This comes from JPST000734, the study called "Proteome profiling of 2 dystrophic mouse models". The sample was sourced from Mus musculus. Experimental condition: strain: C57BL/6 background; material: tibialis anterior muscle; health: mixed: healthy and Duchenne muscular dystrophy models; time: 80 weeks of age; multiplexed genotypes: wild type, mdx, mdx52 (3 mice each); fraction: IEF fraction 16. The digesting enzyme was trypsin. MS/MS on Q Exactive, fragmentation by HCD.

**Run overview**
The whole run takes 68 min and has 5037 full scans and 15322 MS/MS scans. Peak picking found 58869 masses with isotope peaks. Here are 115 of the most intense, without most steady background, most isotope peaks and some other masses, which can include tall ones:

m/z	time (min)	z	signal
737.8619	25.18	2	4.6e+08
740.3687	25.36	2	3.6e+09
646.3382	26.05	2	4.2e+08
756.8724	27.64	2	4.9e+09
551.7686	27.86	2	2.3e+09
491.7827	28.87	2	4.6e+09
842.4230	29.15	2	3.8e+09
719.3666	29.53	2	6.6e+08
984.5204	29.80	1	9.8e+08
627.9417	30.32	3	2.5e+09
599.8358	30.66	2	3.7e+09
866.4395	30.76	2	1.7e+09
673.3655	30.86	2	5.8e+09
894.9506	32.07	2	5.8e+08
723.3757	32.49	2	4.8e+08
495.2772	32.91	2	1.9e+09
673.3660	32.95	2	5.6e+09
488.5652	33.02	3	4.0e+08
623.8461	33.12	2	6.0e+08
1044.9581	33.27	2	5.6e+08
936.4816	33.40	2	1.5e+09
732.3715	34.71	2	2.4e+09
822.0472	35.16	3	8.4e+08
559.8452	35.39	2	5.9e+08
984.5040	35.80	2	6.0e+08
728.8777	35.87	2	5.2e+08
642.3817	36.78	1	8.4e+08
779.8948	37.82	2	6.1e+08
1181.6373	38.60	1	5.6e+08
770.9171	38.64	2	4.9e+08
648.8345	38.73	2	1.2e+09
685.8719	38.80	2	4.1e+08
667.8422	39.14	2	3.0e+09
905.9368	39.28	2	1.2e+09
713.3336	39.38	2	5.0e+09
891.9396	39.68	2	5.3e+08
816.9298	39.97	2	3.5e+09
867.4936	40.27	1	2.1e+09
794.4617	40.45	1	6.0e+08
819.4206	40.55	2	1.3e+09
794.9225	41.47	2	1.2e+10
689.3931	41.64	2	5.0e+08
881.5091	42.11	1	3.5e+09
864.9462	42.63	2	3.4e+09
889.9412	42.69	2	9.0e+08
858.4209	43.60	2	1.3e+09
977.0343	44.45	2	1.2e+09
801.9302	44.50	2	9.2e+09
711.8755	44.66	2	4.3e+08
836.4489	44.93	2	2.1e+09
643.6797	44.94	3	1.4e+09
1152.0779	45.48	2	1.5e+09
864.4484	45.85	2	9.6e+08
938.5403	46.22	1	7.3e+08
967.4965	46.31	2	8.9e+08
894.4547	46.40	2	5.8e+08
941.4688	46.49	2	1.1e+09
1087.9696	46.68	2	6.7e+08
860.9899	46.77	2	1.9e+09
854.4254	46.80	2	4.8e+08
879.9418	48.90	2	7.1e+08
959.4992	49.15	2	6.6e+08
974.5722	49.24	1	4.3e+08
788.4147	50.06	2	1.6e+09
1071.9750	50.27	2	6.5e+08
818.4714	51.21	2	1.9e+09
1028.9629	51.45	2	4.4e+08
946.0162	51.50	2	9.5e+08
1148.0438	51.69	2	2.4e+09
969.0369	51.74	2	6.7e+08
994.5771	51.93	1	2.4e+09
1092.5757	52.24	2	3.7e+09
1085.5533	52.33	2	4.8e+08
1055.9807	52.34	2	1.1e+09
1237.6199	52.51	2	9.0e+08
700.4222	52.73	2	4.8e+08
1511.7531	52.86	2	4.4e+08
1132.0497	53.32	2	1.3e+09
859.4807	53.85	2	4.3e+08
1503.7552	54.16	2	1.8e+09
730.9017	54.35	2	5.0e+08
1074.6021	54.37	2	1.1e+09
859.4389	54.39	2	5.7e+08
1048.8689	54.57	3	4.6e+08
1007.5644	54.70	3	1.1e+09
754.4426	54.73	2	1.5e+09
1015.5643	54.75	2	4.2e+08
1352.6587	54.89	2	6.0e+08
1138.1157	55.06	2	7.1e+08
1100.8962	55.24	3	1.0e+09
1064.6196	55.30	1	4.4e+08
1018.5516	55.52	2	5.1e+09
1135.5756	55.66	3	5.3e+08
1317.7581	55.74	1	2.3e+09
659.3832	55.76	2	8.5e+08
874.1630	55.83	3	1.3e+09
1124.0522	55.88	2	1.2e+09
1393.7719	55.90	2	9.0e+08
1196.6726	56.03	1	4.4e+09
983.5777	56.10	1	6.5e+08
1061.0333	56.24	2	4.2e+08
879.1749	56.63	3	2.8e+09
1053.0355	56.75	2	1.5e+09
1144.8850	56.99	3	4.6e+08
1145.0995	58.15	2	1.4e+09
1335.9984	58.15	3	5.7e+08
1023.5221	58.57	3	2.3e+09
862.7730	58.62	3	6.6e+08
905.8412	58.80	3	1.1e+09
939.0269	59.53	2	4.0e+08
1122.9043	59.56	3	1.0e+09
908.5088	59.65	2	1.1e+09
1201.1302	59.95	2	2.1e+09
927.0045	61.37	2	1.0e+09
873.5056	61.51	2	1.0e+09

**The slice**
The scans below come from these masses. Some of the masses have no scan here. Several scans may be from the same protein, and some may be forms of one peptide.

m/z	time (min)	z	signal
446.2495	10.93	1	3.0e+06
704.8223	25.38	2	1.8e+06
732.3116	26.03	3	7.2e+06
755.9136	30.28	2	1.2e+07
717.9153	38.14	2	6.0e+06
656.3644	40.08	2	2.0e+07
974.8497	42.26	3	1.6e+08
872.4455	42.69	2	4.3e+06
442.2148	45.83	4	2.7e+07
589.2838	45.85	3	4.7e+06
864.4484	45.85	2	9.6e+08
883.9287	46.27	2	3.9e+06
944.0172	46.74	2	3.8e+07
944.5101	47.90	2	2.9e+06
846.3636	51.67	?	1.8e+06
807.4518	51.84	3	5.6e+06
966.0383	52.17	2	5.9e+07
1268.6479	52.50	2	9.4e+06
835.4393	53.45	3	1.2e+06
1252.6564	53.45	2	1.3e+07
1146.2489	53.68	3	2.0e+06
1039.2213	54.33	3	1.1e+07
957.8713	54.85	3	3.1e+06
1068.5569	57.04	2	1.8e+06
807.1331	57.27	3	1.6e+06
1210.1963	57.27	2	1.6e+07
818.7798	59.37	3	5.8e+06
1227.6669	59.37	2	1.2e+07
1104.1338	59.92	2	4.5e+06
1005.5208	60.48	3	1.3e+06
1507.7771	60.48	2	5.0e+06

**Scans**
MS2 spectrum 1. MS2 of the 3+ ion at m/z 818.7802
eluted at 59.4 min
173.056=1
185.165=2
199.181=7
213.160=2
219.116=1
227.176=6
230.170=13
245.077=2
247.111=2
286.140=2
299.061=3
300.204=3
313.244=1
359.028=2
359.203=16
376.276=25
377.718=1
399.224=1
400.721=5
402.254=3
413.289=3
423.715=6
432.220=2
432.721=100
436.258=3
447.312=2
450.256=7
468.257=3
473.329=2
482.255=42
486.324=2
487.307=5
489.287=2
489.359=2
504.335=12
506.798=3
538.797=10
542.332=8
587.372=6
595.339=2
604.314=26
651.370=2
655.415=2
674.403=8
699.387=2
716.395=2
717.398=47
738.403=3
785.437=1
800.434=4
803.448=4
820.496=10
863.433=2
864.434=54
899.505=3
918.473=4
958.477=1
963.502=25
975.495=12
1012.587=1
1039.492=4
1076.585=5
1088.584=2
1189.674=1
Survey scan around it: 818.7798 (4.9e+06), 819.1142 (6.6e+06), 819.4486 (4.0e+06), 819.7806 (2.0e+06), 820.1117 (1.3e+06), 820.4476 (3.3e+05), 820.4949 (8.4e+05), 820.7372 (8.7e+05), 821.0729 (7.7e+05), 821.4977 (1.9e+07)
Annotation: 376.276 is y1, 504.335 is y2, 651.370 is y3, 738.403 is y4, 1039.492 is y7, 402.254 is b2, 489.287 is b3, 604.314 is b4, 717.398 is b5, 864.434 is b6, 963.502 is b7, 1076.585 is b8, 1189.674 is b9, 486.324 is y2-H2O, 487.307 is y2-NH3, 587.372 is y3-CH4SO, 674.403 is y4-CH4SO, 803.448 is y5-CH4SO, 918.473 is y6-CH4SO, 975.495 is y7-CH4SO, 1088.584 is y8-CH4SO, 699.387 is b5-H2O, 800.434 is b6-CH4SO, 899.505 is b7-CH4SO, 1012.587 is b8-CH4SO, 286.140 is internal LGD, 399.224 is internal LLGD, 230.170 is intact tag
Match: [+229.1629]-TASDLM[+15.9949]VLLLLGDESM[+15.9949]QK[+229.1629] (prob. 99%)
Source protein: Rap1 GTPase-GDP dissociation stimulator 1 (Rap1gds1, E9Q912)

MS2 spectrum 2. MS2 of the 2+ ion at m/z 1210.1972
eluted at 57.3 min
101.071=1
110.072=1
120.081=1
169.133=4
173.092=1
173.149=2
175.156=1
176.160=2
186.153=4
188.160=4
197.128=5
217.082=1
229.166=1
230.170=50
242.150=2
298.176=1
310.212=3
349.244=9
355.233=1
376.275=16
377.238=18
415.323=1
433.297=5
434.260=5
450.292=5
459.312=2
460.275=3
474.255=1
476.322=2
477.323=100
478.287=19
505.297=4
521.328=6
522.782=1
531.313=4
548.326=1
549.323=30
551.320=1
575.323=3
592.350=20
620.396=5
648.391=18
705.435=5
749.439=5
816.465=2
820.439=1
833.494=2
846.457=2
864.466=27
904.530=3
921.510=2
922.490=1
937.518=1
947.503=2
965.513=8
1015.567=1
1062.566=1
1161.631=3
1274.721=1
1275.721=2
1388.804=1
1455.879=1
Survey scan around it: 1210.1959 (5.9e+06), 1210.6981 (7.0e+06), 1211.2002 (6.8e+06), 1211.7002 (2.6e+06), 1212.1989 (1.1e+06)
Annotation: 376.275 is y1, 477.323 is y2, 592.350 is y3, 705.435 is y4, 833.494 is y5, 904.530 is y6, 377.238 is b1, 478.287 is b2, 549.323 is b3, 648.391 is b4, 749.439 is b5, 864.466 is b6, 965.513 is b7, 1062.566 is b8, 1161.631 is b9, 1274.721 is b10, 459.312 is y2-H2O, 575.323 is y3-NH3, 816.465 is y5-NH3, 1015.567 is y7-NH3, 460.275 is b2-H2O, 531.313 is b3-H2O, 846.457 is b6-H2O, 947.503 is b7-H2O, 349.244 is a1, 450.292 is a2, 521.328 is a3, 620.396 is a4, 937.518 is a7, 169.133 is internal PV-CO, 173.092 is internal TA, 197.128 is internal PV, 217.082 is internal TD, 242.150 is internal LQ, 298.176 is internal TPV, 310.212 is internal PVL, 355.233 is internal LLQ, 101.071 is imm. Q, 120.081 is imm. F, 230.170 is intact tag, 1275.721 is b10 M+1
Match: [+229.1629]-FTAVTDTPVLLQAQLN[+0.9840]TK[+229.1629] (prob. 99%)
Source protein: Nebulin (Neb, A0A571BF58)

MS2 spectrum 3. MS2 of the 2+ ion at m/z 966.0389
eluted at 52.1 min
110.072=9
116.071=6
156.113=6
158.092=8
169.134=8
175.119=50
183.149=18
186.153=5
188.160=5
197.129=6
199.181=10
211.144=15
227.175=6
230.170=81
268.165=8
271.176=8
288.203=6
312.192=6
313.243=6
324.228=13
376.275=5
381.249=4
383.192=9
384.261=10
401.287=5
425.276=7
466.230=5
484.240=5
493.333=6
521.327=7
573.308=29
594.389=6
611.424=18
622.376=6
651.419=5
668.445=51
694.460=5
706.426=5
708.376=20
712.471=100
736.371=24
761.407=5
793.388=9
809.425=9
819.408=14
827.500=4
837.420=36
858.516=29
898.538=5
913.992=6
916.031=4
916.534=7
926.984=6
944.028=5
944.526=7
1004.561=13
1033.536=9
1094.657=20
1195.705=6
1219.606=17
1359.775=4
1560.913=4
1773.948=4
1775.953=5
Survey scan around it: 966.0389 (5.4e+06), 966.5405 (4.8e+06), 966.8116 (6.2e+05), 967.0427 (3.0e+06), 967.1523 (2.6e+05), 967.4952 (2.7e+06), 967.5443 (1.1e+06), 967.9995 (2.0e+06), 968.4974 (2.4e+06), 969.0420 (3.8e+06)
Annotation: 175.119 is y1, 288.203 is y2, 401.287 is y3, 611.424 is y5, 712.471 is y6, 827.500 is y7, 898.538 is y8, 1094.657 is y10, 1195.705 is y11, 573.308 is b2, 736.371 is b3, 837.420 is b4, 1033.536 is b6, 1219.606 is b8, 158.092 is y1-NH3, 271.176 is y2-NH3, 384.261 is y3-NH3, 694.460 is y6-H2O, 819.408 is b4-H2O, 708.376 is a3, 809.425 is a4, 169.134 is internal PV-CO, 183.149 is internal PI-CO, 197.129 is internal PV, 199.181 is internal IL-CO, 211.144 is internal PI, 227.175 is internal IL, 268.165 is internal PVA, 312.192 is internal TPI, 324.228 is internal PIL, 383.192 is internal PVAD, 425.276 is internal TPIL, 484.240 is internal PVADT, 230.170 is intact tag
Match: [+229.1629]-DK[+100.0160]YTPVADTPILIR (prob. 90%)
Source protein: Nebulin (Neb, A0A571BF58)

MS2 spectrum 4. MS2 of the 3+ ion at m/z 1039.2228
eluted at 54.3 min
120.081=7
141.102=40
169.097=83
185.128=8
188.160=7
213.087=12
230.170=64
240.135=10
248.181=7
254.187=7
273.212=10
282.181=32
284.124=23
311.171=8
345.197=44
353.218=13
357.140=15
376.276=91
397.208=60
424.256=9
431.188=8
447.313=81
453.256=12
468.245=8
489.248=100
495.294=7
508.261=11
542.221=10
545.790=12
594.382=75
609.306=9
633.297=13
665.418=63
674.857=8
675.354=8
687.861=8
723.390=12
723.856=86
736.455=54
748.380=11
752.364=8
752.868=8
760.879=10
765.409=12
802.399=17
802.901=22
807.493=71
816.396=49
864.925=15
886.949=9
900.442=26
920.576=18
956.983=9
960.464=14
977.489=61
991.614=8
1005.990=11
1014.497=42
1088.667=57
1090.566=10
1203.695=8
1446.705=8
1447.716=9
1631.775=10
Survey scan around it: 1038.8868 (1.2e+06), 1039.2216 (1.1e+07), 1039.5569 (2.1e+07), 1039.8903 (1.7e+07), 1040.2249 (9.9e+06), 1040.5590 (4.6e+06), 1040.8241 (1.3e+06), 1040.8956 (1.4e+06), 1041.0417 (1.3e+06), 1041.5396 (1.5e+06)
Annotation: 376.276 is y1, 447.313 is y2, 594.382 is y3, 665.418 is y4, 736.455 is y5, 807.493 is y6, 920.576 is y7, 991.614 is y8, 1088.667 is y9, 1203.695 is y10, 345.197 is b1, 508.261 is b2, 609.306 is b3, 765.409 is b4, 977.489 is b6, 489.248 is b6^2, 1090.566 is b7, 545.790 is b7^2, 1446.705 is b11, 723.856 is b11^2, 752.364 is b12^2, 1631.775 is b13, 816.396 is b13^2, 864.925 is b14^2, 900.442 is b15^2, 956.983 is b16^2, 1014.497 is b17^2, 748.380 is b4-NH3, 960.464 is b6-NH3, 1005.990 is b17-NH3^2, 141.102 is internal PA-CO, 169.097 is internal PA, 185.128 is internal AL, 213.087 is internal PD, 282.181 is internal PAL, 284.124 is internal DPA, 353.218 is internal PAIA, 357.140 is internal PSGD, 397.208 is internal PALD, 424.256 is internal PAIAA, 495.294 is internal PAIAAA, 542.221 is internal PSGDGQ, 120.081 is imm. F, 230.170 is intact tag, 752.868 is b12^2 M+1, 1447.716 is b11 M+1
Match: [+229.1629]-DYTRPDLPSGDGQPALDPAIAAAFAK[+229.1629] (prob. 99%)
Source protein: Polypyrimidine tract-binding protein 2 (Ptbp2, Q91Z31)

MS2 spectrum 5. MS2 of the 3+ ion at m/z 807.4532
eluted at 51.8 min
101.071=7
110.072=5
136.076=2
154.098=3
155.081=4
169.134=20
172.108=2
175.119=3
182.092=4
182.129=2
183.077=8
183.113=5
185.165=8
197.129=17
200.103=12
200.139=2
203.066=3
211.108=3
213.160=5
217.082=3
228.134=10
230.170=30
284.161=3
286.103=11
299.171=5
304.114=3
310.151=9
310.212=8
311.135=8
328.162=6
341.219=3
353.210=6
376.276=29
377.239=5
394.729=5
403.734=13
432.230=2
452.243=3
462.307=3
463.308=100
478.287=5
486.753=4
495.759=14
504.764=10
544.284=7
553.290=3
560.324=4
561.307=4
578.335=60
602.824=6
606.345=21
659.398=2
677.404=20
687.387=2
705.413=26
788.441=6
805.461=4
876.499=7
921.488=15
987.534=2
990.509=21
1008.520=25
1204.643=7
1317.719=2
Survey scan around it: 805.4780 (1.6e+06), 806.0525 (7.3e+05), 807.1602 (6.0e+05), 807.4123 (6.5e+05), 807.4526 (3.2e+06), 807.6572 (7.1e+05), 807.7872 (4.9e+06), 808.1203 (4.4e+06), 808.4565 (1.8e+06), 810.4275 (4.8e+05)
Annotation: 376.276 is y1, 463.308 is y2, 578.335 is y3, 677.404 is y4, 805.461 is y5, 876.499 is y6, 377.239 is b1, 478.287 is b2, 606.345 is b3, 705.413 is b4, 921.488 is b6, 1008.520 is b7, 1204.643 is b9, 1317.719 is b10, 560.324 is y3-H2O, 561.307 is y3-NH3, 659.398 is y4-H2O, 987.534 is y7-NH3, 990.509 is b7-H2O, 169.134 is internal PV-CO, 172.108 is internal QA-CO, 185.165 is internal VL-CO, 197.129 is internal PV, 200.103 is internal QA, 200.139 is internal QV-CO, 203.066 is internal DS, 213.160 is internal VL, 217.082 is internal TD, 228.134 is internal QV, 284.161 is internal SPV, 286.103 is internal TDS-H2O, 299.171 is internal VQA, 304.114 is internal TDS, 310.212 is internal PVL, 328.162 is internal QAQ, 341.219 is internal LVQ, 101.071 is imm. Q, 230.170 is intact tag
Match: [+229.1629]-FTQVTDSPVLVQAQVN[+0.9840]SK[+229.1629] (prob. 99%)
Source protein: Nebulin (Neb, A0A571BF58)

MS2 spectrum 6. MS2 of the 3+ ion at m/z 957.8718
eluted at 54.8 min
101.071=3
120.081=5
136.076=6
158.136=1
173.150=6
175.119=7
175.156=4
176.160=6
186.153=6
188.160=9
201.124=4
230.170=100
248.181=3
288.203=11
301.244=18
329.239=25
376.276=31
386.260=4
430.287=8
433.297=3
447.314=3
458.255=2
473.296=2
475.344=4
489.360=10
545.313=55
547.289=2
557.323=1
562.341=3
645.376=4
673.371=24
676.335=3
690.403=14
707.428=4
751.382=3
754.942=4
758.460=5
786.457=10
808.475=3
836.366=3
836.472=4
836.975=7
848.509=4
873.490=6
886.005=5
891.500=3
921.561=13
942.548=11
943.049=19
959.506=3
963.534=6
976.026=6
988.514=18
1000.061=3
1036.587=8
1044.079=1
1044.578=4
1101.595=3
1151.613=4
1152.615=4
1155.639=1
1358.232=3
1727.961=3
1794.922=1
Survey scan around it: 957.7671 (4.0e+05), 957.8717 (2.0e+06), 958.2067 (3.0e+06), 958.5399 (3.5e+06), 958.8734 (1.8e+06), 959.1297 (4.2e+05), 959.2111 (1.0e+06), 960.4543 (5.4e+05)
Annotation: 376.276 is y1, 489.360 is y2, 707.428 is y3, 808.475 is y4, 921.561 is y5, 1036.587 is y6, 1151.613 is y7, 754.942 is y8^2, 836.472 is y9^2, 886.005 is y10^2, 942.548 is y11^2, 1000.061 is y12^2, 329.239 is b1, 430.287 is b2, 545.313 is b3, 673.371 is b4, 786.457 is b5, 873.490 is b6, 988.514 is b7, 1101.595 is b8, 976.026 is b13^2, 690.403 is y3-NH3, 1155.639 is y15-NH3^2, 301.244 is a1, 645.376 is a4, 758.460 is a5, 201.124 is internal IS, 751.382 is internal YK[+229.1629]DD, 101.071 is imm. Q, 136.076 is imm. Y, 230.170 is intact tag, 836.975 is y9^2 M+1, 943.049 is y11^2 M+1, 1152.615 is y7 M+1
Match: [+229.1629]-VTDQISDIVYK[+229.1629]DDLTW[+31.9898]LK[+229.1629] (prob. 90%)
Source protein: Nebulin (Neb, A0A571BF58)

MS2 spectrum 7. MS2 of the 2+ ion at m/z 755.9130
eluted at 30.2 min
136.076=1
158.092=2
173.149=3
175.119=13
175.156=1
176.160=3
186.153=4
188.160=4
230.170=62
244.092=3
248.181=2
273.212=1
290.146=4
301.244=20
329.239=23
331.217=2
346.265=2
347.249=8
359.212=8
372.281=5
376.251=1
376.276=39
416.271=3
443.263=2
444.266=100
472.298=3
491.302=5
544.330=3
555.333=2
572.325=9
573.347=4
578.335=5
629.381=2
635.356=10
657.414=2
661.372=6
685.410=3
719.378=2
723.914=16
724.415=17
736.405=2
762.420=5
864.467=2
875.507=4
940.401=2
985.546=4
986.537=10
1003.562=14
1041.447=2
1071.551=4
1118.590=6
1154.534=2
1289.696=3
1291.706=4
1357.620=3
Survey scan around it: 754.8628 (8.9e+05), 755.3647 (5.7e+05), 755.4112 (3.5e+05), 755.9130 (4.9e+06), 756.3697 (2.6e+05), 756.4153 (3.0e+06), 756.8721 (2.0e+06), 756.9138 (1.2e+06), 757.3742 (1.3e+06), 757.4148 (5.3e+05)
Annotation: 376.276 is y1, 491.302 is y2, 578.335 is y3, 329.239 is b1, 444.266 is b2, 572.325 is b3, 685.410 is b4, 661.372 is y4-CH4SO, 762.420 is y5-CH4SO, 875.507 is y6-CH4SO, 1003.562 is y7-CH4SO, 1118.590 is y8-CH4SO, 1071.551 is b8-CH4SO, 301.244 is a1, 416.271 is a2, 544.330 is a3, 657.414 is a4, 723.914 is precursor-CH4SO^2, 244.092 is internal N[+0.9840]Q, 230.170 is intact tag, 724.415 is precursor-CH4SO^2 M+1
Match: [+229.1629]-VN[+0.9840]QITM[+15.9949]SDK[+229.1629] (prob. 99%)
Source protein: Nebulin (Neb, A0A571BF58)

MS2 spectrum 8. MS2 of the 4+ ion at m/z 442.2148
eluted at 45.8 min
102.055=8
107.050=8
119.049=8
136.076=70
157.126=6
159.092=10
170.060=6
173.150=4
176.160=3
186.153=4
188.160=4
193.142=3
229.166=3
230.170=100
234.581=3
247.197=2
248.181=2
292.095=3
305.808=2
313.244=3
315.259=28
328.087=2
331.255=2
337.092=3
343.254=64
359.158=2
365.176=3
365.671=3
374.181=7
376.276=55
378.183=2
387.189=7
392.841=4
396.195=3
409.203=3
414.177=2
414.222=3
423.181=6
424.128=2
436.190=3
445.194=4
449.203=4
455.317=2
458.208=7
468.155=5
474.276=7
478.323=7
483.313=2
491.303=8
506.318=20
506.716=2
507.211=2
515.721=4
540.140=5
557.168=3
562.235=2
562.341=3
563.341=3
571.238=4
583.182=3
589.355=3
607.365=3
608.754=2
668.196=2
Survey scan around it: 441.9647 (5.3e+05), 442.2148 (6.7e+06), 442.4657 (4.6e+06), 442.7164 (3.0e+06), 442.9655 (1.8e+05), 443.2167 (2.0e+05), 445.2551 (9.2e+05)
Annotation: 376.276 is y1, 491.303 is y2, 562.341 is y3, 458.208 is y5^2, 515.721 is y6^2, 343.254 is b1, 506.318 is b2, 607.365 is b3, 474.276 is y2-NH3, 449.203 is y5-H2O^2, 506.716 is y6-H2O^2, 507.211 is y6-NH3^2, 571.238 is y7-H2O^2, 589.355 is b3-H2O, 315.259 is a1, 478.323 is a2, 540.140 is internal DWE[+37.9469]A, 102.055 is imm. E, 136.076 is imm. Y, 159.092 is imm. W, 230.170 is intact tag
Match: [+229.1629]-LYTEDWEADK[+229.1629] with a calcium ion in place of two protons (+37.947 Da) (unlocalised) (prob. 90%)
Source protein: Nebulin (Neb, A0A571BF58)

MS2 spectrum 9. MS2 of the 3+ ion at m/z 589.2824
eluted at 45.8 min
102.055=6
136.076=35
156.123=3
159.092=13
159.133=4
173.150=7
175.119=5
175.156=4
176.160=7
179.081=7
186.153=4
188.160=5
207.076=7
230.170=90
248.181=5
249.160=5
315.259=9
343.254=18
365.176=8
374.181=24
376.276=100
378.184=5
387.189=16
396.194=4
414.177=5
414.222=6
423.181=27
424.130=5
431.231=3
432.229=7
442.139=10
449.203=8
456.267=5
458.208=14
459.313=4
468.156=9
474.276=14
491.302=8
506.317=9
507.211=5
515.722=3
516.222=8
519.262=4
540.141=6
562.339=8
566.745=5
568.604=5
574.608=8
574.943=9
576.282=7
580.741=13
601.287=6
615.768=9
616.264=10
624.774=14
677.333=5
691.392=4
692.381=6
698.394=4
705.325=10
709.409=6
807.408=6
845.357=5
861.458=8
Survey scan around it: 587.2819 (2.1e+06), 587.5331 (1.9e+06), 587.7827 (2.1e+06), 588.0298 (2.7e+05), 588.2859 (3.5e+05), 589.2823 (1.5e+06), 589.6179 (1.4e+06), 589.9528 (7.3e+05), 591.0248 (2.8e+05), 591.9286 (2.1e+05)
The same neutral mass as scan 8, at another charge and at about the same time. The peaks in common include scan 8's b1, b2, y1, y2, y3, y5^2 and y6^2.
Annotation: 376.276 is y1, 491.302 is y2, 562.339 is y3, 458.208 is y5^2, 515.722 is y6^2, 343.254 is b1, 506.317 is b2, 474.276 is y2-NH3, 449.203 is y5-H2O^2, 507.211 is y6-NH3^2, 315.259 is a1, 540.141 is internal DWE[+37.9469]A, 102.055 is imm. E, 136.076 is imm. Y, 159.092 is imm. W, 230.170 is intact tag
Match: [+229.1629]-LYTEDWEADK[+229.1629] + a calcium ion in place of two protons (+37.947 Da) (site open) (prob. 90%)
Source protein: Nebulin (Neb, A0A571BF58)

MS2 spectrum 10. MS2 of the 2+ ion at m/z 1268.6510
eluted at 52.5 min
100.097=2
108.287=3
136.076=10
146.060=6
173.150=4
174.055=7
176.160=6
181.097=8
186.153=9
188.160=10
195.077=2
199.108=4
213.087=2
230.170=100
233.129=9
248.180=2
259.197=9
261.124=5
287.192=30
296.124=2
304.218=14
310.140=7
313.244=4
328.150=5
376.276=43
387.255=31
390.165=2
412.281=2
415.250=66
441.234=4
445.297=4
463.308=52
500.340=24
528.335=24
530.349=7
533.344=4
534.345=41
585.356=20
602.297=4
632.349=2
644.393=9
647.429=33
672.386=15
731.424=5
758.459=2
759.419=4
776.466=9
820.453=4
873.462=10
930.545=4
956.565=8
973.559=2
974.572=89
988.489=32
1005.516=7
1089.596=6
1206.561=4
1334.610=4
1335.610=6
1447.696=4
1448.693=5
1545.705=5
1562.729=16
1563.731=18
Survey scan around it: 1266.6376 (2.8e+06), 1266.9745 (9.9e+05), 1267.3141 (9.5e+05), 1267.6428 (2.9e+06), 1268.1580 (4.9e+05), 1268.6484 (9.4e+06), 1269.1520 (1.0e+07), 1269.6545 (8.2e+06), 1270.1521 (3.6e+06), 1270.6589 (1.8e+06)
Annotation: 376.276 is y1, 463.308 is y2, 534.345 is y3, 647.429 is y4, 776.466 is y5, 974.572 is y7, 1089.596 is y8, 287.192 is b1, 415.250 is b2, 528.335 is b3, 585.356 is b4, 672.386 is b5, 759.419 is b6, 873.462 is b7, 988.489 is b8, 1206.561 is b9, 1334.610 is b10, 1447.696 is b11, 1562.729 is b12, 445.297 is y2-H2O, 758.459 is y5-H2O, 956.565 is y7-H2O, 1545.705 is b12-NH3, 259.197 is a1, 387.255 is a2, 500.340 is a3, 644.393 is a5, 731.424 is a6, 181.097 is internal PT-H2O, 199.108 is internal PT, 213.087 is internal DP, 310.140 is internal PTE-H2O, 328.150 is internal PTE, 441.234 is internal PTEL, 230.170 is intact tag, 1448.693 is b11 M+1, 1563.731 is b12 M+1
Match: [+229.1629]-GQLGSSNDW[+31.9898]QLDPTELASK[+229.1629] (prob. 90%)
Source protein: Kynurenine--oxoglutarate transaminase 1 (Kyat1, Q8BTY1)

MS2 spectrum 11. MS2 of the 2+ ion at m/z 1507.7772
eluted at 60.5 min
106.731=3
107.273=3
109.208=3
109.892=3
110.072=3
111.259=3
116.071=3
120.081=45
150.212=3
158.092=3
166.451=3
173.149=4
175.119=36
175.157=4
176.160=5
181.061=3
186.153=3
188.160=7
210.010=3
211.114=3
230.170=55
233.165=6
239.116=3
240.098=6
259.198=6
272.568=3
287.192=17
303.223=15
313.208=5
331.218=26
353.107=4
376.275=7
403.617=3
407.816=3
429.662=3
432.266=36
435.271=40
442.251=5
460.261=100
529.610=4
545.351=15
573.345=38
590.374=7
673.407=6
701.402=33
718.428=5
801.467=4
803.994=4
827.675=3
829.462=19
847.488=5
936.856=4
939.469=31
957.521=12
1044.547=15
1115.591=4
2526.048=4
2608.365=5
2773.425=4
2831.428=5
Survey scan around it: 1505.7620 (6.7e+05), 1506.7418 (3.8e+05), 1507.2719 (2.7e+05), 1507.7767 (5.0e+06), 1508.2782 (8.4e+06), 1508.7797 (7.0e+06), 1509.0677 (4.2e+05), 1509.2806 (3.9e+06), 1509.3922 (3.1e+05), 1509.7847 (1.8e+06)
Annotation: 175.119 is y1, 435.271 is y3, 939.469 is y7, 331.218 is b1, 460.261 is b2, 573.345 is b3, 701.402 is b4, 829.462 is b5, 957.521 is b6, 1044.547 is b7, 1115.591 is b8, 158.092 is y1-NH3, 442.251 is b2-H2O, 303.223 is a1, 432.266 is a2, 545.351 is a3, 673.407 is a4, 801.467 is a5, 120.081 is imm. F, 230.170 is intact tag
Match: [+229.1629]-TEIQQQSALSLLNGTFDFQNDFLR (prob. 90%)
Source protein: Signal recognition particle receptor subunit alpha (Srpra, Q9DBG7)

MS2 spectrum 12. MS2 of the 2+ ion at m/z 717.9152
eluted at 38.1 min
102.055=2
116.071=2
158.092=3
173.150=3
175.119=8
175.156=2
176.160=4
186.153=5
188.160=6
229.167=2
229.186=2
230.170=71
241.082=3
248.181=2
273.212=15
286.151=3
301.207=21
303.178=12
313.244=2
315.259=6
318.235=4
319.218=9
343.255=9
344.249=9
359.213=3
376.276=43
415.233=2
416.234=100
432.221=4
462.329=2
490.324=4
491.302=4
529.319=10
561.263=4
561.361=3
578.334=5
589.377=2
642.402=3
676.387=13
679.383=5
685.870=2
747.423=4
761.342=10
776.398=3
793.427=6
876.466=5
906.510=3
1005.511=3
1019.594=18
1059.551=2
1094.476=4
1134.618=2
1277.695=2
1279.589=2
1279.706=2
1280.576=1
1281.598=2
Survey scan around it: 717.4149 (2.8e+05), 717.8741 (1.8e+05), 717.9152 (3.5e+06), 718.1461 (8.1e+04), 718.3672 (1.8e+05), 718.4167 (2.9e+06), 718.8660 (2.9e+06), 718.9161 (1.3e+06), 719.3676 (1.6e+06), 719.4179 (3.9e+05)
Annotation: 376.276 is y1, 491.302 is y2, 578.334 is y3, 679.383 is y4, 793.427 is y5, 906.510 is y6, 1019.594 is y7, 1134.618 is y8, 301.207 is b1, 416.234 is b2, 529.319 is b3, 642.402 is b4, 1059.551 is b8, 776.398 is y5-NH3, 273.212 is a1, 230.170 is intact tag
Match: [+229.1629]-AN[+0.9840]LINTSDK[+229.1629] (prob. 99%)
Source protein: Nebulin (Neb, A0A571BF58)

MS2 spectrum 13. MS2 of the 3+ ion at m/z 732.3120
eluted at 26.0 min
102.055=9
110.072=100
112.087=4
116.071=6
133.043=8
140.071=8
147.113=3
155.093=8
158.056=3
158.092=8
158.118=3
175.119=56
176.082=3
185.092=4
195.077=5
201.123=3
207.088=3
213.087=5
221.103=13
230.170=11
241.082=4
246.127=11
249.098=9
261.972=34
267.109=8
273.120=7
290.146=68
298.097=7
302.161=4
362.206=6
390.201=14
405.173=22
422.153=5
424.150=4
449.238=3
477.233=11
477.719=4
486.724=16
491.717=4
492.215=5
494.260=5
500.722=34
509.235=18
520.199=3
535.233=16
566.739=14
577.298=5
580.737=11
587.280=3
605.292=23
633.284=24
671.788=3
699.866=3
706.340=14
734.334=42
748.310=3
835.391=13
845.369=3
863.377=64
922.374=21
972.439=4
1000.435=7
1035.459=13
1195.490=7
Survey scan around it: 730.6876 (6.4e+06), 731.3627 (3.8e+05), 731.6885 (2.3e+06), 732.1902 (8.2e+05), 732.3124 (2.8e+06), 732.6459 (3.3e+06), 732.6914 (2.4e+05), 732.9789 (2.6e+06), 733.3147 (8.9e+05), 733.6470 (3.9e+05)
Annotation: 175.119 is y1, 290.146 is y2, 405.173 is y3, 520.199 is y4, 633.284 is y5, 748.310 is y6, 922.374 is y8, 1035.459 is y9, 1195.490 is y10, 390.201 is b1, 477.233 is b2, 605.292 is b3, 734.334 is b4, 863.377 is b5, 1000.435 is b6, 500.722 is b6^2, 580.737 is b7^2, 158.092 is y1-NH3, 273.120 is y2-NH3, 587.280 is b3-H2O, 845.369 is b5-H2O, 491.717 is b6-H2O^2, 671.788 is b9-H2O^2, 362.206 is a1, 449.238 is a2, 577.298 is a3, 706.340 is a4, 972.439 is a6, 201.123 is internal LS, 249.098 is internal EH-H2O, 267.109 is internal EH, 298.097 is internal HC[+57.0215], 102.055 is imm. E, 110.072 is imm. H, 112.087 is imm. R-NH3, 133.043 is imm. C(cam), 230.170 is intact tag
Match: [+229.1629]-C[+57.0215]SQEEHC[+57.0215]LSSDLDDDR (prob. 99%)
Source protein: LIM and cysteine-rich domains protein 1 (Lmcd1, Q8VEE1)

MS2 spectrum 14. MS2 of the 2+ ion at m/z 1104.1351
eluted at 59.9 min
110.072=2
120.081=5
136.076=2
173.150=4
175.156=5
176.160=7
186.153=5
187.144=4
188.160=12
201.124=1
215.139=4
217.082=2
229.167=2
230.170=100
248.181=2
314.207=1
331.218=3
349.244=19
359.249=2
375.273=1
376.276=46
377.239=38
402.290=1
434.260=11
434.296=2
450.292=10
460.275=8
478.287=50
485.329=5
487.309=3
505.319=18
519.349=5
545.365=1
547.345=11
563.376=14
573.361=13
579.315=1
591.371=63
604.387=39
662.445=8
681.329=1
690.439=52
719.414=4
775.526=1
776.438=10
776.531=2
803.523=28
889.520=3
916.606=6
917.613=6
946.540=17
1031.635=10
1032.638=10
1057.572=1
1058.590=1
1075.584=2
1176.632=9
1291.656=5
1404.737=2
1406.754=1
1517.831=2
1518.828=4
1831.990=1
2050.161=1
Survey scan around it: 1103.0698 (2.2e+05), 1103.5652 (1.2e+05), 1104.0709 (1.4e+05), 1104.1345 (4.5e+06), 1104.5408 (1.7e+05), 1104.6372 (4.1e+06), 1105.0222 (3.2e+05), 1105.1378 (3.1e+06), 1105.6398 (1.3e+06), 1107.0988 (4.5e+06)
Annotation: 376.276 is y1, 505.319 is y2, 604.387 is y3, 719.414 is y4, 776.438 is y5, 889.520 is y6, 946.540 is y7, 1075.584 is y8, 1176.632 is y9, 1291.656 is y10, 1404.737 is y11, 1517.831 is y12, 377.239 is b1, 478.287 is b2, 591.371 is b3, 690.439 is b4, 803.523 is b5, 916.606 is b6, 1031.635 is b7, 1831.990 is b15, 359.249 is y1-NH3, 487.309 is y2-H2O, 1057.572 is y8-H2O, 460.275 is b2-H2O, 573.361 is b3-H2O, 349.244 is a1, 450.292 is a2, 563.376 is a3, 662.445 is a4, 775.526 is a5, 187.144 is internal TL-CO, 215.139 is internal TL, 217.082 is internal DT, 314.207 is internal TLV, 120.081 is imm. F, 230.170 is intact tag, 917.613 is b6 M+1, 1032.638 is b7 M+1
Match: [+229.1629]-FTLVLLDTEGLGDVEK[+229.1629] (prob. 99%)
Source protein: Guanylate-binding protein 7 (Gbp7, Q91Z40)

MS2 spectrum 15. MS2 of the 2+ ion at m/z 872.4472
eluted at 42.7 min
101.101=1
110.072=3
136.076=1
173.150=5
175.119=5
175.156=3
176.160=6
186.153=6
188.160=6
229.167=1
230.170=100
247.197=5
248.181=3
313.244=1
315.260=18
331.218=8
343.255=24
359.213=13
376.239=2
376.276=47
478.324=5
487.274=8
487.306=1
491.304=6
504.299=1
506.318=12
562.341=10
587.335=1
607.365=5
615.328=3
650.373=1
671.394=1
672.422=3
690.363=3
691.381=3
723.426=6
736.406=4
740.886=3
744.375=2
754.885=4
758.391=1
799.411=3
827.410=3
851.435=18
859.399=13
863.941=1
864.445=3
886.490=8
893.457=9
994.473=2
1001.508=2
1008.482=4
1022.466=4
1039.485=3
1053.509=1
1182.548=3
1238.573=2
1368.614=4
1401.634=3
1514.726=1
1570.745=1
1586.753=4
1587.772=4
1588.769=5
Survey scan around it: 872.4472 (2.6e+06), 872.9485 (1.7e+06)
Relative to scan 9, this peptide measures about 21.95 Da lighter. Recurring here: that scan's b1, b2, y1, y2 and y3.
Annotation: 376.276 is y1, 491.304 is y2, 562.341 is y3, 691.381 is y4, 893.457 is y5, 1008.482 is y6, 1238.573 is y8, 1401.634 is y9, 343.255 is b1, 506.318 is b2, 607.365 is b3, 736.406 is b4, 851.435 is b5, 1053.509 is b6, 1182.548 is b7, 1368.614 is b9, 315.260 is a1, 478.324 is a2, 863.941 is precursor-NH3^2, 136.076 is imm. Y, 230.170 is intact tag
Match: [+229.1629]-LYTEDW[+15.9949]EADK[+229.1629] (prob. 90%)
Source protein: Nebulin (Neb, A0A571BF58)

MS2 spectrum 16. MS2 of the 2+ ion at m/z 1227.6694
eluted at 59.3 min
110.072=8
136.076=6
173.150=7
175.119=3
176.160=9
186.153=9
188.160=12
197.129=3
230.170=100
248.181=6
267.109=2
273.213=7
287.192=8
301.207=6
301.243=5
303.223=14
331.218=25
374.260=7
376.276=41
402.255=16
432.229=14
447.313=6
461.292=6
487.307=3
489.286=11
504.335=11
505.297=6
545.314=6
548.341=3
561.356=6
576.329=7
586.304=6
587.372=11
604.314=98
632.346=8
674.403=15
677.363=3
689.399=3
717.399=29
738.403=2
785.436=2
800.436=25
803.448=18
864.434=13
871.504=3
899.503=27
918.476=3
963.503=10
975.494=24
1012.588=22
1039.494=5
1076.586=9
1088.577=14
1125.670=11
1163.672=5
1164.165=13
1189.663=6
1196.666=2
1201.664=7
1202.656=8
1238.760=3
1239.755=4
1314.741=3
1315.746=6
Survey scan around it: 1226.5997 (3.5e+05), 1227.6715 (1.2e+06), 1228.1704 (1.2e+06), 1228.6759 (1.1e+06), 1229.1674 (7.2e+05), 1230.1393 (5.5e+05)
The same neutral mass as scan 1, in a different charge state and at about the same time. The peaks in common include scan 1's b6, b7, b8, b9, y1, y2, y4 and y7.
Annotation: 376.276 is y1, 504.335 is y2, 738.403 is y4, 1039.494 is y7, 331.218 is b1, 402.255 is b2, 489.286 is b3, 604.314 is b4, 717.399 is b5, 864.434 is b6, 963.503 is b7, 1076.586 is b8, 1189.663 is b9, 487.307 is y2-NH3, 587.372 is y3-CH4SO, 674.403 is y4-CH4SO, 803.448 is y5-CH4SO, 918.476 is y6-CH4SO, 975.494 is y7-CH4SO, 1088.577 is y8-CH4SO, 1201.664 is y9-CH4SO, 1314.741 is y10-CH4SO, 586.304 is b4-H2O, 800.436 is b6-CH4SO, 899.503 is b7-CH4SO, 1012.588 is b8-CH4SO, 1125.670 is b9-CH4SO, 1238.760 is b10-CH4SO, 303.223 is a1, 374.260 is a2, 461.292 is a3, 689.399 is a5, 230.170 is intact tag, 1239.755 is b10-CH4SO M+1
Match: [+229.1629]-TASDLM[+15.9949]VLLLLGDESM[+15.9949]QK[+229.1629] (prob. 99%)
Source protein: Rap1 GTPase-GDP dissociation stimulator 1 (Rap1gds1, E9Q912)

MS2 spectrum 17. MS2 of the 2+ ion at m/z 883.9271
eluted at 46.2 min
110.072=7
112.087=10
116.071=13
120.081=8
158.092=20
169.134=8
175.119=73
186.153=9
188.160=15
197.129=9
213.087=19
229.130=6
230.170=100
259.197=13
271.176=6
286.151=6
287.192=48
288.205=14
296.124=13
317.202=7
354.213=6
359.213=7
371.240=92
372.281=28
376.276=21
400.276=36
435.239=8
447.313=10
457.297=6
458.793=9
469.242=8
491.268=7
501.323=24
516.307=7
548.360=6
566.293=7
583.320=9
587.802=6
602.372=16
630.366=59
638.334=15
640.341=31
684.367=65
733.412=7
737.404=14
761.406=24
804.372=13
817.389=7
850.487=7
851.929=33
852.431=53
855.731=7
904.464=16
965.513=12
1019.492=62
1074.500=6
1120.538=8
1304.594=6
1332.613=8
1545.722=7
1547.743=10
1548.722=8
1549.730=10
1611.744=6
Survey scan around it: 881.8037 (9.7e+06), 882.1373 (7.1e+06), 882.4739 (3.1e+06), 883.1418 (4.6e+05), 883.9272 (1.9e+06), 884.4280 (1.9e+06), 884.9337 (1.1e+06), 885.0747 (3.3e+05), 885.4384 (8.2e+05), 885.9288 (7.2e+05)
Annotation: 175.119 is y1, 288.205 is y2, 435.239 is y3, 287.192 is b1, 400.276 is b2, 501.323 is b3, 630.366 is b4, 761.406 is b5, 904.464 is b6, 1019.492 is b7, 1120.538 is b8, 1332.613 is b10, 158.092 is y1-NH3, 271.176 is y2-NH3, 371.240 is y3-CH4SO, 583.320 is y5-CH4SO, 684.367 is y6-CH4SO, 259.197 is a1, 372.281 is a2, 602.372 is a4, 733.412 is a5, 851.929 is precursor-CH4SO^2, 112.087 is imm. R-NH3, 230.170 is intact tag, 852.431 is precursor-CH4SO^2 M+1
Match: [+229.1629]-GLTEME[+14.0157]DTPDM[+15.9949]LR (prob. 90%)
Source protein: Nebulin (Neb, A0A571BF58)

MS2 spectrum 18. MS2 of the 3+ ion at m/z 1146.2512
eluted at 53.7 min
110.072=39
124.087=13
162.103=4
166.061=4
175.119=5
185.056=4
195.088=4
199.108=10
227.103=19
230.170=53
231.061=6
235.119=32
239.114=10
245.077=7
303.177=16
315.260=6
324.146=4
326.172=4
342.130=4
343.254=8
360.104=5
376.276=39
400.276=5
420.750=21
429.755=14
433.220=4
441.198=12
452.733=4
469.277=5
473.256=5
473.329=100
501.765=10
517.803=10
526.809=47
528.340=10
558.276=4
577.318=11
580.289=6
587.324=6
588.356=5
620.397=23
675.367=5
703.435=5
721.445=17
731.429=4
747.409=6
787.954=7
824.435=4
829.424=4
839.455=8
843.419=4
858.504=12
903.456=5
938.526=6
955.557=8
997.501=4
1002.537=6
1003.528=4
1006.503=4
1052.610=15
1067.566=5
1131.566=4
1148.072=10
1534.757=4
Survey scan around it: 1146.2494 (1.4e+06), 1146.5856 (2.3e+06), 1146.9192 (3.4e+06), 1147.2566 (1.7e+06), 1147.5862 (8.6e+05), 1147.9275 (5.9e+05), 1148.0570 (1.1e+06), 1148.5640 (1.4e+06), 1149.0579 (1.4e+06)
Annotation: 376.276 is y1, 473.329 is y2, 620.397 is y3, 721.445 is y4, 858.504 is y5, 429.755 is y5^2, 955.557 is y6, 1052.610 is y7, 526.809 is y7^2, 343.254 is b1, 400.276 is b2, 528.340 is b3, 675.367 is b4, 903.456 is b6, 1131.566 is b8, 703.435 is y4-H2O, 420.750 is y5-H2O^2, 938.526 is y6-NH3, 469.277 is y6-H2O^2, 517.803 is y7-H2O^2, 839.455 is b6-CH4SO, 1067.566 is b8-CH4SO, 315.260 is a1, 199.108 is internal PE-CO, 227.103 is internal PE, 231.061 is internal DD, 235.119 is internal PH, 239.114 is internal HT, 245.077 is internal DE, 326.172 is internal LDP, 342.130 is internal DPE, 360.104 is internal DDE, 433.220 is internal PPHT, 441.198 is internal DPEV, 580.289 is internal PPHTF, 110.072 is imm. H, 230.170 is intact tag
Match: [+229.1629]-IGQM[+15.9949]NNVELDDELLDPEVDPPHTFPK[+229.1629] (prob. 99%)
Source protein: H(+)/Cl(-) exchange transporter 7 (Clcn7, O70496)

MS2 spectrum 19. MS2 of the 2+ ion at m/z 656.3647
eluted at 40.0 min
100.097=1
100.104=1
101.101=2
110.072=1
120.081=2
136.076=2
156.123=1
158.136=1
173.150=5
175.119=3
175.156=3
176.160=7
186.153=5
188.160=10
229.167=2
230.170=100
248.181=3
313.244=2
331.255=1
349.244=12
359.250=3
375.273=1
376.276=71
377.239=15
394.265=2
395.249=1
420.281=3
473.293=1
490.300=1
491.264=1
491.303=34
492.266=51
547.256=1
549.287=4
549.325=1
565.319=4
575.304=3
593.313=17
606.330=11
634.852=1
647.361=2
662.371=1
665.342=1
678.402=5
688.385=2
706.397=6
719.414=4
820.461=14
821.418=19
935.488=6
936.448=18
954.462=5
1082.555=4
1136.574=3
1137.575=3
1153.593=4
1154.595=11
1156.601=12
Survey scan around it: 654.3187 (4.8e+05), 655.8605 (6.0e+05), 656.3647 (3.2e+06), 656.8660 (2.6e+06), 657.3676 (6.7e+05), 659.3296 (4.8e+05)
Annotation: 376.276 is y1, 491.303 is y2, 606.330 is y3, 719.414 is y4, 820.461 is y5, 935.488 is y6, 377.239 is b1, 492.266 is b2, 593.313 is b3, 706.397 is b4, 821.418 is b5, 936.448 is b6, 359.250 is y1-NH3, 473.293 is y2-H2O, 575.304 is b3-H2O, 688.385 is b4-H2O, 349.244 is a1, 565.319 is a3, 678.402 is a4, 647.361 is precursor-H2O^2, 120.081 is imm. F, 230.170 is intact tag
Match: [+229.1629]-FDTIDDK[+229.1629] (prob. 99%)
Source protein: Signal recognition particle receptor subunit alpha (Srpra, Q9DBG7)

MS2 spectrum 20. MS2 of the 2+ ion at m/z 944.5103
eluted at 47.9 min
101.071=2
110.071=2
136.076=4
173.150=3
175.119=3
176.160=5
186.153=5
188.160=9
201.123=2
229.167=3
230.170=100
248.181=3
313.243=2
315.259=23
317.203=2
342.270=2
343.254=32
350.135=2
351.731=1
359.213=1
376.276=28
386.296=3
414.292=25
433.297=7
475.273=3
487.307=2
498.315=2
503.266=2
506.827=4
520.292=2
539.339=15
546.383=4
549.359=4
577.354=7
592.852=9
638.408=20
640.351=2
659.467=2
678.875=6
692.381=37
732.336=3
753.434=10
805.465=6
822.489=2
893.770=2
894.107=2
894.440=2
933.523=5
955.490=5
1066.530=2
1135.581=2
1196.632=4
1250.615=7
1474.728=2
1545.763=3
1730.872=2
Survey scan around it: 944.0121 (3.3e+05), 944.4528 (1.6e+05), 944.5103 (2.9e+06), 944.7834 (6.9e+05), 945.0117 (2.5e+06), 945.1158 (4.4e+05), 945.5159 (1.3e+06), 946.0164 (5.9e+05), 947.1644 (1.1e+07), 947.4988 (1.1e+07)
Annotation: 376.276 is y1, 539.339 is y2, 638.408 is y3, 753.434 is y4, 955.490 is y6, 1196.632 is y8, 1474.728 is y10, 1545.763 is y11, 343.254 is b1, 414.292 is b2, 577.354 is b3, 692.381 is b4, 805.465 is b5, 933.523 is b6, 1135.581 is b8, 1250.615 is b9, 1066.530 is y7-NH3, 315.259 is a1, 386.296 is a2, 549.359 is a3, 350.135 is internal AYD, 101.071 is imm. Q, 136.076 is imm. Y, 230.170 is intact tag
Match: [+229.1629]-IAYDLQSDN[+0.9840]VYK[+229.1629] (prob. 99%)
Source protein: Nebulin (Neb, A0A571BF58)

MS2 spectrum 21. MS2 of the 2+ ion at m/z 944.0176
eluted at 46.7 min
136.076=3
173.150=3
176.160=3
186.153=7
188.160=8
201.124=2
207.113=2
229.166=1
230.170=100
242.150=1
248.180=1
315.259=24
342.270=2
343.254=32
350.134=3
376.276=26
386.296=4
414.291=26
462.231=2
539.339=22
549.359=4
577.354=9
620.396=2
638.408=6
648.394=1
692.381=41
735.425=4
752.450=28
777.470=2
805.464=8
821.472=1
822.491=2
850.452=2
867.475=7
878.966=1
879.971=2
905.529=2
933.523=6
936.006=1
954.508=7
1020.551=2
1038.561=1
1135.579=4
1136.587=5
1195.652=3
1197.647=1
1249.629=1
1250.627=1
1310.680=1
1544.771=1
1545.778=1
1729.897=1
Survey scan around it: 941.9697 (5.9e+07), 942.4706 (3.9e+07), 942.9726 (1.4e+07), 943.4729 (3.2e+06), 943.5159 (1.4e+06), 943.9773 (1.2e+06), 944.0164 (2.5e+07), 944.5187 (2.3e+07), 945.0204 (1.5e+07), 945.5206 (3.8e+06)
Against scan 20, the neutral mass is about 0.99 Da lighter. The peaks in common include that scan's b3, b4, b5, b6, b8, y1, y2 and y3. Moved by the same mass: that scan's b9 to 1249.629, y4 to 752.450, y6 to 954.508, y8 to 1195.652, y11 to 1544.771.
Annotation: 376.276 is y1, 539.339 is y2, 638.408 is y3, 752.450 is y4, 867.475 is y5, 954.508 is y6, 1195.652 is y8, 1310.680 is y9, 1544.771 is y11, 343.254 is b1, 414.291 is b2, 577.354 is b3, 692.381 is b4, 805.464 is b5, 933.523 is b6, 1020.551 is b7, 1135.579 is b8, 1249.629 is b9, 620.396 is y3-H2O, 735.425 is y4-NH3, 850.452 is y5-NH3, 315.259 is a1, 386.296 is a2, 549.359 is a3, 777.470 is a5, 905.529 is a6, 242.150 is internal LQ, 350.134 is internal AYD, 136.076 is imm. Y, 230.170 is intact tag, 1136.587 is b8 M+1, 1250.627 is b9 M+1, 1545.778 is y11 M+1
Match: [+229.1629]-IAYDLQSDNVYK[+229.1629] (prob. 99%)
Source protein: Nebulin (Neb, A0A571BF58)

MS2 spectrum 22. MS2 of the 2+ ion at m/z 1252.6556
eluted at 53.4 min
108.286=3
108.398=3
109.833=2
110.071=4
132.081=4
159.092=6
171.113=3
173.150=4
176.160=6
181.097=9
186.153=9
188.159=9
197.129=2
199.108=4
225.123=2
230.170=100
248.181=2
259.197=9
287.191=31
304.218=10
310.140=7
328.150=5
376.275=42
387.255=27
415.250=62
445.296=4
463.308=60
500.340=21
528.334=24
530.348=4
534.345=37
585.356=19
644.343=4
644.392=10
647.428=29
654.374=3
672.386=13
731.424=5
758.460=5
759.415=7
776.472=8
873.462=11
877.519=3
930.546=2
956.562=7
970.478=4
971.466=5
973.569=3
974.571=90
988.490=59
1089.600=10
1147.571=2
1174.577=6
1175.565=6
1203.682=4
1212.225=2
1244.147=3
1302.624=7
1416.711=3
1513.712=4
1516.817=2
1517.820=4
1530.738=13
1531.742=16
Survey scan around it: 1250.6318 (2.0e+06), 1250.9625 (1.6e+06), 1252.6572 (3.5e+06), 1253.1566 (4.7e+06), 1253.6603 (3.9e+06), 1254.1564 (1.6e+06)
Against scan 10, this peptide measures about 31.99 Da lighter. The peaks in common include scan 10's b8, y1, y2, y3, y4, y5, y7 and y8. Moved by the same mass: scan 10's b9 to 1174.577, b10 to 1302.624, b12 to 1530.738.
Annotation: 376.275 is y1, 463.308 is y2, 534.345 is y3, 647.428 is y4, 776.472 is y5, 877.519 is y6, 974.571 is y7, 1089.600 is y8, 1516.817 is y11, 287.191 is b1, 415.250 is b2, 528.334 is b3, 585.356 is b4, 672.386 is b5, 759.415 is b6, 873.462 is b7, 988.490 is b8, 1174.577 is b9, 1302.624 is b10, 1530.738 is b12, 445.296 is y2-H2O, 758.460 is y5-H2O, 956.562 is y7-H2O, 654.374 is b5-H2O, 970.478 is b8-H2O, 971.466 is b8-NH3, 1513.712 is b12-NH3, 259.197 is a1, 387.255 is a2, 500.340 is a3, 644.392 is a5, 731.424 is a6, 1244.147 is precursor-NH3^2, 171.113 is internal LG, 181.097 is internal PT-H2O, 199.108 is internal PT, 310.140 is internal PTE-H2O, 328.150 is internal PTE, 159.092 is imm. W, 230.170 is intact tag, 1531.742 is b12 M+1
Match: [+229.1629]-GQLGSSNDWQLDPTELASK[+229.1629] (prob. 99%)
Source protein: Kynurenine--oxoglutarate transaminase 1 (Kyat1, Q8BTY1)

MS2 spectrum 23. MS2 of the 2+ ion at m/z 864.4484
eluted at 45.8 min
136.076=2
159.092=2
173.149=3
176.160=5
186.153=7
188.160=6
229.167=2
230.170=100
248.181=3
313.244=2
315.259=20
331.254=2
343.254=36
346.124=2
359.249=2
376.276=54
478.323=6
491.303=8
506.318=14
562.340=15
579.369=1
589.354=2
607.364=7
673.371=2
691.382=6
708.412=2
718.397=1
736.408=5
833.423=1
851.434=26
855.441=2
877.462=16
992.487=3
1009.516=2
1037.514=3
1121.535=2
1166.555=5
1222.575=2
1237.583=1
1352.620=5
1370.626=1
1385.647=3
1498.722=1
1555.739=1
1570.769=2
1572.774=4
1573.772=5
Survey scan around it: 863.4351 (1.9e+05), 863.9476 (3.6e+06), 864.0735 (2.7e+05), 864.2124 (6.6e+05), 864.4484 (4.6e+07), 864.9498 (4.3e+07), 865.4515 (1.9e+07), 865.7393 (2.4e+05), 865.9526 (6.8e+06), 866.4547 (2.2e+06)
Relative to scan 15, this peptide measures about 16.00 Da lighter. Shared peaks include that scan's b2, b3, b4, b5, y1, y2, y3 and y4. Shifted by that mass: scan 15's b6 to 1037.514, b7 to 1166.555, b9 to 1352.620, y5 to 877.462, y6 to 992.487.
Annotation: 376.276 is y1, 491.303 is y2, 562.340 is y3, 691.382 is y4, 877.462 is y5, 992.487 is y6, 1121.535 is y7, 1222.575 is y8, 1385.647 is y9, 343.254 is b1, 506.318 is b2, 607.364 is b3, 736.408 is b4, 851.434 is b5, 1037.514 is b6, 1166.555 is b7, 1237.583 is b8, 1352.620 is b9, 359.249 is y1-NH3, 673.371 is y4-H2O, 589.354 is b3-H2O, 718.397 is b4-H2O, 833.423 is b5-H2O, 315.259 is a1, 478.323 is a2, 579.369 is a3, 708.412 is a4, 1009.516 is a6, 855.441 is precursor-H2O^2, 346.124 is internal TED, 136.076 is imm. Y, 159.092 is imm. W, 230.170 is intact tag
Match: [+229.1629]-LYTEDWEADK[+229.1629] (prob. 99%)
Source protein: Nebulin (Neb, A0A571BF58)

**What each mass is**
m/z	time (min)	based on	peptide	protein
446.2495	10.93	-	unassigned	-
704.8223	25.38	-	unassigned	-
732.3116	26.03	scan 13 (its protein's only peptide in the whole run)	[+229.1629]-C[+57.0215]SQEEHC[+57.0215]LSSDLDDDR	Lmcd1 (rests on one peptide)
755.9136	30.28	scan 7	[+229.1629]-VN[+0.9840]QITM[+15.9949]SDK[+229.1629]	Neb
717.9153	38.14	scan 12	[+229.1629]-AN[+0.9840]LINTSDK[+229.1629]	Neb
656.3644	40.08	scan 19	[+229.1629]-FDTIDDK[+229.1629]	Srpra
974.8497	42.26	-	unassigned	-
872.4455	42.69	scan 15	[+229.1629]-LYTEDW[+15.9949]EADK[+229.1629]	Neb
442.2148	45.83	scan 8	[+229.1629]-LYTEDWEADK[+229.1629] with a calcium ion in place of two protons (+37.947 Da) (unlocalised)	Neb
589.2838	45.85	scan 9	[+229.1629]-LYTEDWEADK[+229.1629] and a calcium ion in place of two protons (+37.947 Da), position not fixed by the fragments	Neb
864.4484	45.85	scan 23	[+229.1629]-LYTEDWEADK[+229.1629]	Neb
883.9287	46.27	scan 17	[+229.1629]-GLTEME[+14.0157]DTPDM[+15.9949]LR	Neb
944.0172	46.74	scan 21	[+229.1629]-IAYDLQSDNVYK[+229.1629]	Neb
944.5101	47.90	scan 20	[+229.1629]-IAYDLQSDN[+0.9840]VYK[+229.1629]	Neb
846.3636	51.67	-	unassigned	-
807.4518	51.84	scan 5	[+229.1629]-FTQVTDSPVLVQAQVN[+0.9840]SK[+229.1629]	Neb
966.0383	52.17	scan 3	[+229.1629]-DK[+100.0160]YTPVADTPILIR	Neb
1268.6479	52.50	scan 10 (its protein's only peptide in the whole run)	[+229.1629]-GQLGSSNDW[+31.9898]QLDPTELASK[+229.1629]	Kyat1 (rests on one peptide)
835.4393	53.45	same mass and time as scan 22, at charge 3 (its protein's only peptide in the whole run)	[+229.1629]-GQLGSSNDWQLDPTELASK[+229.1629]	Kyat1 (rests on one peptide)
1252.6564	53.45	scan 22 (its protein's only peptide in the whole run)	[+229.1629]-GQLGSSNDWQLDPTELASK[+229.1629]	Kyat1 (rests on one peptide)
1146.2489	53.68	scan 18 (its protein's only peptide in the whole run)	[+229.1629]-IGQM[+15.9949]NNVELDDELLDPEVDPPHTFPK[+229.1629]	Clcn7 (rests on one peptide)
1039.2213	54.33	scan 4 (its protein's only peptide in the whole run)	[+229.1629]-DYTRPDLPSGDGQPALDPAIAAAFAK[+229.1629]	Ptbp2 (rests on one peptide)
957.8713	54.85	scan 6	[+229.1629]-VTDQISDIVYK[+229.1629]DDLTW[+31.9898]LK[+229.1629]	Neb
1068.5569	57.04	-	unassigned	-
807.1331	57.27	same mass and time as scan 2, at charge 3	[+229.1629]-FTAVTDTPVLLQAQLN[+0.9840]TK[+229.1629]	Neb
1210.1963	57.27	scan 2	[+229.1629]-FTAVTDTPVLLQAQLN[+0.9840]TK[+229.1629]	Neb
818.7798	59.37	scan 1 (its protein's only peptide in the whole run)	[+229.1629]-TASDLM[+15.9949]VLLLLGDESM[+15.9949]QK[+229.1629]	Rap1gds1 (rests on one peptide)
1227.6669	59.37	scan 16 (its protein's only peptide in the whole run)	[+229.1629]-TASDLM[+15.9949]VLLLLGDESM[+15.9949]QK[+229.1629]	Rap1gds1 (rests on one peptide)
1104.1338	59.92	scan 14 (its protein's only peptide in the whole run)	[+229.1629]-FTLVLLDTEGLGDVEK[+229.1629]	Gbp7 (rests on one peptide)
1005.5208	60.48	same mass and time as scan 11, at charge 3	[+229.1629]-TEIQQQSALSLLNGTFDFQNDFLR	Srpra
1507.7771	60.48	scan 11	[+229.1629]-TEIQQQSALSLLNGTFDFQNDFLR	Srpra

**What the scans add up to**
- Scans 2, 3, 5, 6, 7, 8, 9, 12, 15, 17, 20, 21 and 23: 9 peptides of Nebulin (Neb, A0A571BF58). These scans cover residues 201-210, 497-514, 744-761, 1769-1777, 2500-2508, 5068-5079, 5559-5576, 5964-5977 and 6745-6757 of its 7523 residues.
- Scans 11 and 19: 2 peptides of Signal recognition particle receptor subunit alpha (Srpra, Q9DBG7). These scans cover residues 96-119 and 588-594 of its 636 residues.